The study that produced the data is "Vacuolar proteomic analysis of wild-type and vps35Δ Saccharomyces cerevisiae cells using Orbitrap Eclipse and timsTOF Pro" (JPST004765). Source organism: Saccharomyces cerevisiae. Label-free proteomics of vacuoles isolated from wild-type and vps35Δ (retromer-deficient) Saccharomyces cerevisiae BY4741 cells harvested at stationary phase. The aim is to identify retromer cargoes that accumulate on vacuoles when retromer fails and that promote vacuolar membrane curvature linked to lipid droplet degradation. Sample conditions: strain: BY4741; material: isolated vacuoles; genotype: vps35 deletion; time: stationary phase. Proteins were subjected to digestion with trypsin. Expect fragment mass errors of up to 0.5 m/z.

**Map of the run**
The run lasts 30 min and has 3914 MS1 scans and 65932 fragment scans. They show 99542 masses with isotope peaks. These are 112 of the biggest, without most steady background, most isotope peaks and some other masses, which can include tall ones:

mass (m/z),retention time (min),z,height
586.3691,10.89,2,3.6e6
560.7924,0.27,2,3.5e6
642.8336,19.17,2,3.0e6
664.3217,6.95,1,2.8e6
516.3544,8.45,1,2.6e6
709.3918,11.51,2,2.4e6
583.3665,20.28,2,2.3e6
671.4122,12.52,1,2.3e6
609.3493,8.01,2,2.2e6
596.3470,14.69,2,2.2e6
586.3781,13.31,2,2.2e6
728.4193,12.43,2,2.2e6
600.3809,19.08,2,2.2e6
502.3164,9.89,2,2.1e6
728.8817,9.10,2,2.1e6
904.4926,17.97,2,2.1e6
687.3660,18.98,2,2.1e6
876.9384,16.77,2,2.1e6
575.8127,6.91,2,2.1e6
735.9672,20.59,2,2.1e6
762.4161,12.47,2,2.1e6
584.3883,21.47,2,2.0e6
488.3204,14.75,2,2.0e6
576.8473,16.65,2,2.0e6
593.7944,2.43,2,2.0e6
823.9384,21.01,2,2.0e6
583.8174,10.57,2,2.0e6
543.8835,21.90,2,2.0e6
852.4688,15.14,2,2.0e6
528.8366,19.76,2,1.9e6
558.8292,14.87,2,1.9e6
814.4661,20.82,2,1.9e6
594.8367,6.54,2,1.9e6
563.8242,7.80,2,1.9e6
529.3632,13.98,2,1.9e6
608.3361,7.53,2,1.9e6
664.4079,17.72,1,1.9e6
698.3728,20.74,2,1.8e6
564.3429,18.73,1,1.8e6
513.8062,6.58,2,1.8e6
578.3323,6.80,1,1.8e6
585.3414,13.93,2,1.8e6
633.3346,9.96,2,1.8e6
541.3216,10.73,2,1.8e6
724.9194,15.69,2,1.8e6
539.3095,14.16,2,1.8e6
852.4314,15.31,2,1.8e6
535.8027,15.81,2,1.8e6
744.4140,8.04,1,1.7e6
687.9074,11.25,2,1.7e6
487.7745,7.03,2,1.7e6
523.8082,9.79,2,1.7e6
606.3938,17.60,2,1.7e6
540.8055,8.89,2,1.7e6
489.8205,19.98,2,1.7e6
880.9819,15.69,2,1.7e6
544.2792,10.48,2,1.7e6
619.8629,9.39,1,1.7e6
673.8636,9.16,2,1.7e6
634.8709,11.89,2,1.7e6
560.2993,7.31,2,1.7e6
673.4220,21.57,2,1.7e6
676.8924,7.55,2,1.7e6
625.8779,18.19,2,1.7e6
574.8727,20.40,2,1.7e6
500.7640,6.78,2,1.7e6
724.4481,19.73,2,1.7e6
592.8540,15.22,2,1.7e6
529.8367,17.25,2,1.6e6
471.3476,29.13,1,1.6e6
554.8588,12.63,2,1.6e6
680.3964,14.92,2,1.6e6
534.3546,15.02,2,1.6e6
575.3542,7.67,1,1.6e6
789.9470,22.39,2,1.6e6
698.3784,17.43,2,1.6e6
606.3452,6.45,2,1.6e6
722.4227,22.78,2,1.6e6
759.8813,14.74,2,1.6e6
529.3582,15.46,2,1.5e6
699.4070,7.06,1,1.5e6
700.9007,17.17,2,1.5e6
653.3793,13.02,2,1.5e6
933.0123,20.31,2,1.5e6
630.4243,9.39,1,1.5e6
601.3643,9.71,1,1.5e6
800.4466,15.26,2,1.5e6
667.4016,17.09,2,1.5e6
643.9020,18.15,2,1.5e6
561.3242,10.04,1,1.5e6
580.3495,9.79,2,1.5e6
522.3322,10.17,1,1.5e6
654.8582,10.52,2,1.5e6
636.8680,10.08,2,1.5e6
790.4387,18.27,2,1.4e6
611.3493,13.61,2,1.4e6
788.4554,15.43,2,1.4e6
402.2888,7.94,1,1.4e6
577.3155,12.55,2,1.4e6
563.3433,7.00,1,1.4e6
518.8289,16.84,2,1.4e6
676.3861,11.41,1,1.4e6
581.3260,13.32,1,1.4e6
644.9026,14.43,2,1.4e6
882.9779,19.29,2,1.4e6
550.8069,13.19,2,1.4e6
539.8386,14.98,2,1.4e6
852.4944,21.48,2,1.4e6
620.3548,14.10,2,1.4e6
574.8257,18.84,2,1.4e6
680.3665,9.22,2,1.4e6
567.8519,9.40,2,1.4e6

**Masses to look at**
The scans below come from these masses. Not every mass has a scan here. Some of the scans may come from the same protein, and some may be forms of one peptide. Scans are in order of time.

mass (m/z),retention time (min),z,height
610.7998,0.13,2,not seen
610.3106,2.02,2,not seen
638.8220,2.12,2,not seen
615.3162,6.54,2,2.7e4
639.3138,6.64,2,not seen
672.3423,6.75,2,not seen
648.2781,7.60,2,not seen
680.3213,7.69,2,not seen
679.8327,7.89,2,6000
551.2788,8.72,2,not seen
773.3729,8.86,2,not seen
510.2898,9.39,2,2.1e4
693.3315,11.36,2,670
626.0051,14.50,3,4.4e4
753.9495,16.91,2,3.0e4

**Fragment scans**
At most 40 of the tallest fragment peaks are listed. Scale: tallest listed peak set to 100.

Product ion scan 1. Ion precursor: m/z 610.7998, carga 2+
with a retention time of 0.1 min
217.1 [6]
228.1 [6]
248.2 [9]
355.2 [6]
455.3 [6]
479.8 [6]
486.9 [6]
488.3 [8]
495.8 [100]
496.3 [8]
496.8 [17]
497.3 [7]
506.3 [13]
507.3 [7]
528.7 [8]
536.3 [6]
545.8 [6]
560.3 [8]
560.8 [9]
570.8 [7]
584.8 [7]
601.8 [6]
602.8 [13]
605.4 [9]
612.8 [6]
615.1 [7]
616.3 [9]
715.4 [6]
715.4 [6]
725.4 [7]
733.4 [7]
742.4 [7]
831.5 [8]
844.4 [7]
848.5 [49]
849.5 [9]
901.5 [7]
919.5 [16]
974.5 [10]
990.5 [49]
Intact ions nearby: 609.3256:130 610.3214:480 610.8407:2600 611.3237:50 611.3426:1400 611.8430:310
Fragment ions: y2 248.2 | b4-18 355.2 | y9^2 495.8 | y4 506.3 | y10^2 560.3 | precursor-18^2 601.8 | y5 605.4 | b6 616.3 | y6 733.4 | y7-17 831.5 | b8 844.4 | y7 848.5 | y7 M+1 849.5 | y8-18 901.5 | y8 919.5 | y9 990.5
Rank 1: TEAAN[+0.9840]KVEETK - strong, 90%

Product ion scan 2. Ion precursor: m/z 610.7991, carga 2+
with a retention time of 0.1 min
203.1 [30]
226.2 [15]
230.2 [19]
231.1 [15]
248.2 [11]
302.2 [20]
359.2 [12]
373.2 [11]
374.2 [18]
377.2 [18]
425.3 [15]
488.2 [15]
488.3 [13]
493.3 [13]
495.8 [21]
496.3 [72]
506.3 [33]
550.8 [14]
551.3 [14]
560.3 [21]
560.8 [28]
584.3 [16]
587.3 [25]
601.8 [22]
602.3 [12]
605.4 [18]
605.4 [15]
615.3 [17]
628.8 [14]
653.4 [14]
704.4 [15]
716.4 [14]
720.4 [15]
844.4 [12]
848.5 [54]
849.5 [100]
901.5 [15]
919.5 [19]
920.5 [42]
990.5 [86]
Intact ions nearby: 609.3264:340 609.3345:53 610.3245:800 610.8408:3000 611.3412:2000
The same precursor as scan 1 and at about the same time. Recurring here: scan 1's y2, y4, y5, y7, y8, y9, y9^2 and y10^2.
Fragment ions: a2 203.1 | y2-18 230.2 | y2 248.2 | b3 302.2 | y3-18 359.2 | b4 373.2 | y3 377.2 | b5 488.2 | y9^2 495.8 | y4 506.3 | y10^2 560.3 | y5-18 587.3 | precursor-18^2 601.8 | y5 605.4 | y6-17 716.4 | b8 844.4 | y7 848.5 | y8-18 901.5 | y8 919.5 | y9 990.5
Rank 1: TEAAN[+0.9840]KVEETK - strong, 90%

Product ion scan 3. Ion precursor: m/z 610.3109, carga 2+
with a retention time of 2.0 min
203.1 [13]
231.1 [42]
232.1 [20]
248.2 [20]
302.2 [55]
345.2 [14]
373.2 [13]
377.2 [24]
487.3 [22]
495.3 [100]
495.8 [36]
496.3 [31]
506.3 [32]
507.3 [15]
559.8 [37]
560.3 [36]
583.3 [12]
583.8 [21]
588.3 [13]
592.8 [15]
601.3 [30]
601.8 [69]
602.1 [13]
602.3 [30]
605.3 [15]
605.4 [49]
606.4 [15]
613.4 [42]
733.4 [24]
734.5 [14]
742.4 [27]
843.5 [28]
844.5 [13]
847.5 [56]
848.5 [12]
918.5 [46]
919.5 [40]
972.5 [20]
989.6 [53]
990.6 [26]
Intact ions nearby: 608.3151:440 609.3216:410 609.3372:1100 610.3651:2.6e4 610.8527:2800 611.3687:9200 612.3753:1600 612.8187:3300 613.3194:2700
Against scan 2, the neutral mass is about 0.98 Da lighter. Shared peaks include that scan's b3, b4, y2, y3, y4, y5, y9^2 and y10^2.
Fragment ions: a2 203.1 | b2 231.1 | y2 248.2 | b3 302.2 | a4 345.2 | b4 373.2 | y3 377.2 | b5 487.3 | y9^2 495.3 | y4 506.3 | y10^2 559.8 | y5-17 588.3 | precursor-18^2 601.3 | y5 605.4 | y5 M+1 606.4 | y6 733.4 | y6 M+1 734.5 | b8 843.5 | b8 M+1 844.5 | y7 847.5 | y7 M+1 848.5 | y8 918.5 | b9 972.5 | y9 989.6 | y9 M+1 990.6
Rank 1: TEAANKVEETK - very strong, 99%

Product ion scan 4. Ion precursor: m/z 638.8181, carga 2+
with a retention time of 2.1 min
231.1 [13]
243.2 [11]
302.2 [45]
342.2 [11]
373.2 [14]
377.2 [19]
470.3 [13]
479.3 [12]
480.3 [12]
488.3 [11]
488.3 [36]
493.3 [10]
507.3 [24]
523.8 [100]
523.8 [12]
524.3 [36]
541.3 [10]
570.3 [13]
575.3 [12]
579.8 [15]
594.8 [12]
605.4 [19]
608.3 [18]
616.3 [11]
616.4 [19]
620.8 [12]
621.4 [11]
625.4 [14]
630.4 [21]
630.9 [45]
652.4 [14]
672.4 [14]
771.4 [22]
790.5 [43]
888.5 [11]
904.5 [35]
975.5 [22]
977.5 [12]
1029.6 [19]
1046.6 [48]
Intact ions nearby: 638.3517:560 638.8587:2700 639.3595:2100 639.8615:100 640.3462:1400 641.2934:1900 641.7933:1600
Against scan 3, the neutral mass is about 57.01 Da heavier. The peaks in common include that scan's b2, b3, b4, y3 and y5. Moved by the same mass: that scan's b9 to 1029.6, y6 to 790.5, y7 to 904.5, y8 to 975.5, y9 to 1046.6.
Fragment ions: b2 231.1 | b3 302.2 | b4 373.2 | y3 377.2 | b5-17 470.3 | y4-18 or y8^2 488.3 | y9^2 523.8 | y5 605.4 | b6 672.4 | b7 771.4 | y6 790.5 | y7 904.5 | y8 975.5 | b9 1029.6 | y9 1046.6
Rank 1: TEAANK[+57.0215]VEETK - strong, 90%

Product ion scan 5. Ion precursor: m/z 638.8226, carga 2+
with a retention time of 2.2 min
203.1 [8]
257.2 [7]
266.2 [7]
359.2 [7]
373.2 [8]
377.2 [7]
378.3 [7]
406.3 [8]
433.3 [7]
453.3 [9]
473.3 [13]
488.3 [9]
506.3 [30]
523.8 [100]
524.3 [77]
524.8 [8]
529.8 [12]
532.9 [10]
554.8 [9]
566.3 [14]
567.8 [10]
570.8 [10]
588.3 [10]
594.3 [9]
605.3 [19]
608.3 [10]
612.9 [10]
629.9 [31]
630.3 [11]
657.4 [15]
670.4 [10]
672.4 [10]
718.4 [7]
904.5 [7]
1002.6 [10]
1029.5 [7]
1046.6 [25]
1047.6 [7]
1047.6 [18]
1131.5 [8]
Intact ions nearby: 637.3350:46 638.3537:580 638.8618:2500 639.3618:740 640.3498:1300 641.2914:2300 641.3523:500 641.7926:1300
Same precursor as scan 4 and at about the same time. The peaks in common include that scan's b4, b6, y3, y5, y7, y9 and y9^2.
Fragment ions: a2 203.1 | y3-18 359.2 | b4 373.2 | y3 377.2 | y4-18 or y8^2 488.3 | y4 506.3 | y9^2 523.8 | y10^2 or y5-17 588.3 | y5 605.3 | precursor-18^2 629.9 | b6 672.4 | y7 904.5 | y9 1046.6 | y9 M+1 1047.6
Rank 1: TEAANK[+57.0215]VEETK - moderate, 75%

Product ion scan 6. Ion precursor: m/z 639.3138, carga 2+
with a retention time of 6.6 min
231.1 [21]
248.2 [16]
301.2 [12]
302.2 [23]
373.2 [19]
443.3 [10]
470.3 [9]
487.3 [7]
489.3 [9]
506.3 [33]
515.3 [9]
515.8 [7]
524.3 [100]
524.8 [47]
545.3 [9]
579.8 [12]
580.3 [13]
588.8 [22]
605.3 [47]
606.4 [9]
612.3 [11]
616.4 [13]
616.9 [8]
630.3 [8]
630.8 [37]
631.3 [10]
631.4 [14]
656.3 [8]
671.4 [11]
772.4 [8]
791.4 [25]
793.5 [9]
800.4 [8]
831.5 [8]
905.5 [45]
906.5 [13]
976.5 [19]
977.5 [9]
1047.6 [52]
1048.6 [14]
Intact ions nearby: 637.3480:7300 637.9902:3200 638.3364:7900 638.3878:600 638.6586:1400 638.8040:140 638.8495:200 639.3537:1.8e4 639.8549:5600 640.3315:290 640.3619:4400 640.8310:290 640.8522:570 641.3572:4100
Relative to scan 4, this peptide measures about 0.99 Da heavier. The peaks in common include that scan's b2, b3, b4, y5 and y9^2.
Fragment ions: b2 231.1 | y2 248.2 | b3 302.2 | b4 373.2 | b5-17 470.3 | b5 487.3 | y4 506.3 | y9^2 524.3 | y10-18^2 579.8 | y10^2 588.8 | y5 605.3 | y5 M+1 606.4 | precursor-18^2 630.3 | b6-17 656.3 | b7 772.4 | y6 791.4 | y7 905.5 | y7 M+1 906.5 | y8 976.5 | y8 M+1 977.5 | y9 1047.6 | y9 M+1 1048.6
Rank 1: TEAANK[+58.0055]VEETK - moderate, 75%

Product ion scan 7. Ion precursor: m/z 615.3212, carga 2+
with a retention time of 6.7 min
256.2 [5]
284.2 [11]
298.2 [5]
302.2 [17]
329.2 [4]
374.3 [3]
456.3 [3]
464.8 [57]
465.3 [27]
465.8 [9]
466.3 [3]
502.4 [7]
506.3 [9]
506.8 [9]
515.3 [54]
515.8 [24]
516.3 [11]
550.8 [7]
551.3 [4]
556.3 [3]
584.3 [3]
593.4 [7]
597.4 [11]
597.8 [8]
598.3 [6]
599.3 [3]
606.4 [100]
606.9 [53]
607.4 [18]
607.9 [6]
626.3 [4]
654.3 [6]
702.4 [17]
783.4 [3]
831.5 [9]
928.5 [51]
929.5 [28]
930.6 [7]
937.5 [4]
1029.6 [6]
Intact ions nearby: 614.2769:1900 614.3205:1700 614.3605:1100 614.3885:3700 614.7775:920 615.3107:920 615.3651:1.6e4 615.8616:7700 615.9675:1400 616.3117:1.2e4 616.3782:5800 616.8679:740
Fragment ions: b3-18 284.2 | b3 302.2 | y3 374.3 | y8^2 464.8 | y4 502.4 | y9-18^2 506.3 | y9^2 515.3 | y10^2 550.8 | b6 599.3 | precursor-18^2 606.4 | y6 702.4 | y7 831.5 | y8 928.5 | y8 M+1 929.5 | b9-18 937.5 | y9 1029.6
Rank 1: EATPEAEQVKK - very strong, 99%

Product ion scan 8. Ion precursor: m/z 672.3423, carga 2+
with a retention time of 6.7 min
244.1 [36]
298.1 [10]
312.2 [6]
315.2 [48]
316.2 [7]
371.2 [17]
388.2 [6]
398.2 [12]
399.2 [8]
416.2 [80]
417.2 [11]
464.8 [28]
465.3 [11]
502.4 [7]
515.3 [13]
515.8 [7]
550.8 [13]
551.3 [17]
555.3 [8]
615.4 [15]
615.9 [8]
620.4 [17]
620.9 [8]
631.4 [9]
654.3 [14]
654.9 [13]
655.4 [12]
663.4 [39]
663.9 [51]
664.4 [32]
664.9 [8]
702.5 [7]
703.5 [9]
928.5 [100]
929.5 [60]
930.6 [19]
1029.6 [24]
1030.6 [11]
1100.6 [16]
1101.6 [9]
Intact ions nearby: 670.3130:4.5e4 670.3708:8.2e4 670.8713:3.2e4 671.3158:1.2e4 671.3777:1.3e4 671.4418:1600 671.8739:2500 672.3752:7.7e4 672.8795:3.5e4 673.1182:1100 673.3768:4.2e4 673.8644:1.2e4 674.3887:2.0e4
Relative to scan 7, this peptide measures about 114.04 Da heavier. Recurring here: that scan's y4, y6, y8, y8^2, y9, y9^2 and y10^2. Shifted by that mass: scan 7's b3 to 416.2 (b4 here).
Fragment ions: b2 244.1 | b3-17 298.1 | b3 315.2 | a4 388.2 | b4-18 398.2 | b4 416.2 | b4 M+1 417.2 | y8^2 464.8 | y4 502.4 | y9^2 515.3 | y10^2 550.8 | y11^2 615.4 | y5 631.4 | precursor-18^2 663.4 | y6 702.5 | y8 928.5 | y8 M+1 929.5 | y9 1029.6 | y9 M+1 1030.6 | y10 1100.6 | y10 M+1 1101.6
Rank 1: NEATPEAEQVKK - very strong, 99%

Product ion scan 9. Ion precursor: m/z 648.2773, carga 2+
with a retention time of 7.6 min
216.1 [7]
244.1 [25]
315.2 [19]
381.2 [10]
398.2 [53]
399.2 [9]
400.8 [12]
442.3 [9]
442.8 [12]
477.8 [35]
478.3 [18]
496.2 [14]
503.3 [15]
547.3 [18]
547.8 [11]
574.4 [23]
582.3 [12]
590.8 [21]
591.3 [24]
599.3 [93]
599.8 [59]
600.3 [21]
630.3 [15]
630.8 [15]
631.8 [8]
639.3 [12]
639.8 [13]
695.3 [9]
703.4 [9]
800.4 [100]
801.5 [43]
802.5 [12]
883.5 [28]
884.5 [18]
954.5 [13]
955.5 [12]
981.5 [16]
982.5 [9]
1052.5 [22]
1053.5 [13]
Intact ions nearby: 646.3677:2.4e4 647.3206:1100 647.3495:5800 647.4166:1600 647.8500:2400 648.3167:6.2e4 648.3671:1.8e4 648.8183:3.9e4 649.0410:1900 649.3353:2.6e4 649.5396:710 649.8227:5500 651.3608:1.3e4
Relative to scan 8, this peptide measures about 48.13 Da lighter. The peaks in common include that scan's b2 and b3. Shifted by that mass, divided by the ion's charge: scan 8's y9 to 981.5 (y8 here), y10 to 1052.5 (y9 here), y11^2 to 591.3 (y10^2 here).
Fragment ions: a2 216.1 | b2 244.1 | b3 315.2 | b4-98 398.2 | b4-98 M+1 399.2 | y7^2 400.8 | y8-98^2 442.3 | y9-98^2 477.8 | b4 496.2 | y4 503.3 | y5 574.4 | y10^2 591.3 | precursor-98^2 599.3 | precursor-18^2 639.3 | b7-98 695.3 | y6 703.4 | y7 800.4 | y7 M+1 801.5 | y8-98 883.5 | y8-98 M+1 884.5 | y9-98 954.5 | y8 981.5 | y8 M+1 982.5 | y9 1052.5 | y9 M+1 1053.5
Rank 1: NEAT[+79.9663]PEAEQVK - very strong, 99%

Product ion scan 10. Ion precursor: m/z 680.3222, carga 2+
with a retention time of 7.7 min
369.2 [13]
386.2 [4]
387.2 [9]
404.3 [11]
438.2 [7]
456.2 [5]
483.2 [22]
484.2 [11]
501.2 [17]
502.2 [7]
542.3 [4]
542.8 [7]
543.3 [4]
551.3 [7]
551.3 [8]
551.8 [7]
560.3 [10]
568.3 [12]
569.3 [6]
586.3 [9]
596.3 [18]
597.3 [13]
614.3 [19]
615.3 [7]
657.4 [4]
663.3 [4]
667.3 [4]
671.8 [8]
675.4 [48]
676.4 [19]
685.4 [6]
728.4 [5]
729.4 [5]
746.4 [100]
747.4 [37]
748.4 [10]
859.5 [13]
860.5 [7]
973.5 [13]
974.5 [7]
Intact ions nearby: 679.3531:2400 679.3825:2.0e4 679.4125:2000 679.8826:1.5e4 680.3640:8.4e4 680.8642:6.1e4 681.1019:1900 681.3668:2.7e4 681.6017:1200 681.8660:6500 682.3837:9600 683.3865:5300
Fragment ions: b3-18 369.2 | y3-18 386.2 | b3 387.2 | y3 404.3 | b4-18 483.2 | b4 501.2 | b4 M+1 502.2 | y5-17 543.3 | y10^2 551.3 | y5 560.3 | a5 586.3 | b5-18 596.3 | b5 614.3 | b5 M+1 615.3 | b6-18 667.3 | y6 675.4 | y6 M+1 676.4 | b6 685.4 | y7-18 728.4 | y7 746.4 | y7 M+1 747.4 | y8 859.5 | y8 M+1 860.5 | y9 973.5 | y9 M+1 974.5
Rank 1: EEQNIADGVEQK - very strong, 99%

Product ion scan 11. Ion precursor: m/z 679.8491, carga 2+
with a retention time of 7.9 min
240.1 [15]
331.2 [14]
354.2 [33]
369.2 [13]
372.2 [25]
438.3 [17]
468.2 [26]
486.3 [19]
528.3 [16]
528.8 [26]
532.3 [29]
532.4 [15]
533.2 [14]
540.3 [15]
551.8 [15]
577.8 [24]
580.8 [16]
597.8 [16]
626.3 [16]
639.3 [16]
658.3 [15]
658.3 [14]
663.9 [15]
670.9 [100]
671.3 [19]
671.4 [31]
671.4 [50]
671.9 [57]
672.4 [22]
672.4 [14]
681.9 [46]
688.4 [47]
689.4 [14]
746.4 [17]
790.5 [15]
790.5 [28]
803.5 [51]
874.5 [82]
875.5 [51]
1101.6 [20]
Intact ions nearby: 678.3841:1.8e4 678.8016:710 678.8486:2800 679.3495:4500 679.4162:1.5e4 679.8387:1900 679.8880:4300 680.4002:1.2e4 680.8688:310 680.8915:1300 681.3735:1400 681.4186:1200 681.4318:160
Fragment ions: b2-18 240.1 | b3-18 354.2 | b3 372.2 | b4-17 468.2 | a5 528.3 | y4 532.3 | precursor-18^2 670.9 | b6 671.3 | y6 688.4 | y6 M+1 689.4 | y7 803.5 | y8 874.5 | y8 M+1 875.5 | y10 1101.6
Rank 1: EQNIADGVEQKK - very strong, 99%

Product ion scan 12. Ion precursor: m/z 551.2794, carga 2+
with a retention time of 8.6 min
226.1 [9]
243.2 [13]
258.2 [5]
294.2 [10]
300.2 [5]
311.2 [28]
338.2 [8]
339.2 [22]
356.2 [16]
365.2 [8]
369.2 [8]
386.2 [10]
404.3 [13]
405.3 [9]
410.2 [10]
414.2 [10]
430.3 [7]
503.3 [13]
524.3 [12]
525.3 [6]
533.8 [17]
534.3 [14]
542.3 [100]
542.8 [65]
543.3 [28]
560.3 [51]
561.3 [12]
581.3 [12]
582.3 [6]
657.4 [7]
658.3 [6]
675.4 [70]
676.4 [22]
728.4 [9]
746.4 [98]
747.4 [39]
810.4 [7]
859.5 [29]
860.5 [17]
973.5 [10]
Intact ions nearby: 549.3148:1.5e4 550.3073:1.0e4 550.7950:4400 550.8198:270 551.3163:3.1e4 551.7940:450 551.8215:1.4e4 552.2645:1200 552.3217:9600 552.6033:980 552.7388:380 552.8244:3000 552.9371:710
Compared with scan 10, the neutral mass is about 258.09 Da lighter. Recurring here: scan 10's y3, y5, y6, y7, y8 and y9. Moved by the same mass: scan 10's b4 to 243.2 (b2 here), b5 to 356.2 (b3 here).
Fragment ions: b2-17 226.1 | b2 243.2 | y2-17 258.2 | b3-17 339.2 | b3 356.2 | y3-18 386.2 | y3 404.3 | b4-17 410.2 | y8^2 430.3 | y4 503.3 | b5-18 524.3 | y5 560.3 | y5 M+1 561.3 | b6-18 581.3 | y6-18 657.4 | y6 675.4 | y6 M+1 676.4 | y7-18 728.4 | y7 746.4 | y7 M+1 747.4 | b8-17 810.4 | y8 859.5 | y8 M+1 860.5 | y9 973.5
Rank 1: QNIADGVEQK - very strong, 99%

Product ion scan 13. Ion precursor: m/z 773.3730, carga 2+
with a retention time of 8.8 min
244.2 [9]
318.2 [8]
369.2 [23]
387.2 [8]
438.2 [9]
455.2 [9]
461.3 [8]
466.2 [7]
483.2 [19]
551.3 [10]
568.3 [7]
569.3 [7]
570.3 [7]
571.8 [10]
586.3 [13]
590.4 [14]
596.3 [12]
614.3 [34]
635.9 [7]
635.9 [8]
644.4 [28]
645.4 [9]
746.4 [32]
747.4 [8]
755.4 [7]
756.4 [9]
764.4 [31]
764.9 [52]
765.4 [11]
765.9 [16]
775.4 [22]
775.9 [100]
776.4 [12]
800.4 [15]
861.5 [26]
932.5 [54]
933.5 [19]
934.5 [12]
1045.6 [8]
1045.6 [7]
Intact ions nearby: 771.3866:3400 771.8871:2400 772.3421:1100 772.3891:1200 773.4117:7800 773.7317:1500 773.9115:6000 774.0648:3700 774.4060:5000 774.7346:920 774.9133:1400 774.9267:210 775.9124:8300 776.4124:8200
Relative to scan 10, the neutral mass is about 186.10 Da heavier. Recurring here: that scan's b3 and b5. Moved by the same mass: that scan's y3 to 590.4 (y4 here), y5 to 746.4 (y6 here), y6 to 861.5 (y7 here), y7 to 932.5 (y8 here), y8 to 1045.6 (y9 here).
Fragment ions: b3-18 369.2 | b3 387.2 | y3 461.3 | b4-18 483.2 | a5 586.3 | y4 590.4 | b5-18 596.3 | b5 614.3 | y11^2 644.4 | y6 746.4 | y6 M+1 747.4 | precursor-18^2 764.4 | b7 800.4 | y7 861.5 | y8 932.5 | y8 M+1 933.5 | y9 1045.6
Rank 1: EEQNIADGVEQK[+58.0055]K - moderate, 65%; or EEQNIADGVEQKK[+58.0055] - very weak, 5%

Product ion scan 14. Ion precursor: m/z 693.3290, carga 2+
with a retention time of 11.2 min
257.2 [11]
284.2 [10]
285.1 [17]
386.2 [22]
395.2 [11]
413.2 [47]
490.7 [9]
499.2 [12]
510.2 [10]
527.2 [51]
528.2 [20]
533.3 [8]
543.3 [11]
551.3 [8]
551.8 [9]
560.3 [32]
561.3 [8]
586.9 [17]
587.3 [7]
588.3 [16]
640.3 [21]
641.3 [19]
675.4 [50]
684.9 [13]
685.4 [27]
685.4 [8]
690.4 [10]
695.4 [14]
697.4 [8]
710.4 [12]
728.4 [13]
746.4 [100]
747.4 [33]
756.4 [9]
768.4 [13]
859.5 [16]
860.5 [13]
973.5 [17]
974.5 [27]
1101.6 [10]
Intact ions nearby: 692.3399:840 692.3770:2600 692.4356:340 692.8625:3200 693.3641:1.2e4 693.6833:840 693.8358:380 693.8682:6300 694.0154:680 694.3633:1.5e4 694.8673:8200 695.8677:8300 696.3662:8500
Compared with scan 10, this peptide measures about 26.01 Da heavier. Recurring here: that scan's y5, y6, y7, y8, y9 and y10^2. Shifted by that mass: that scan's b3 to 413.2, b4 to 527.2, b5 to 640.3.
Fragment ions: a2 or y2-18 257.2 | b2 285.1 | y3-18 386.2 | b3-18 395.2 | b3 413.2 | a4 499.2 | b4-17 510.2 | b4 527.2 | b4 M+1 528.2 | y5-17 543.3 | y10^2 551.3 | y5 560.3 | y5 M+1 561.3 | b5 640.3 | y6 675.4 | y7-18 728.4 | y7 746.4 | y7 M+1 747.4 | y8 859.5 | y9 973.5 | y10 1101.6
Rank 1: [+26.0157]-EEQNIADGVEQK - strong, 90%

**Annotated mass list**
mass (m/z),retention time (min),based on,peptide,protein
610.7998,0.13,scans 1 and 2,TEAAN[+0.9840]KVEETK,ZEO1
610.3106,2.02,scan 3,TEAANKVEETK,ZEO1
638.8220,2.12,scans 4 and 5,TEAANK[+57.0215]VEETK,ZEO1
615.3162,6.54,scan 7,EATPEAEQVKK,ZEO1
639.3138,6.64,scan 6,TEAANK[+58.0055]VEETK (uncertain),"ZEO1, if the peptide is right"
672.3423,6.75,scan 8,NEATPEAEQVKK,ZEO1
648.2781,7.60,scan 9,NEAT[+79.9663]PEAEQVK,ZEO1
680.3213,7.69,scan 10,EEQNIADGVEQK,ZEO1
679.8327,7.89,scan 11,EQNIADGVEQKK,ZEO1
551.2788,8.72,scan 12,QNIADGVEQK,ZEO1
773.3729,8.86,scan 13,EEQNIADGVEQK[+58.0055]K (uncertain),"ZEO1, if the peptide is right"
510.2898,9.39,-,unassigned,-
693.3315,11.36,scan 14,[+26.0157]-EEQNIADGVEQK,ZEO1
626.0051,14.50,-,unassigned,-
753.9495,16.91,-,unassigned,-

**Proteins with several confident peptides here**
- Scans 1, 2, 3, 4, 7, 8, 9, 10, 11, 12 and 14: 7 peptides of Protein ZEO1 (ZEO1, Q08245). These scans cover residues 46-81 of its 113 residues. Scans 5, 6 and 13 may belong here too.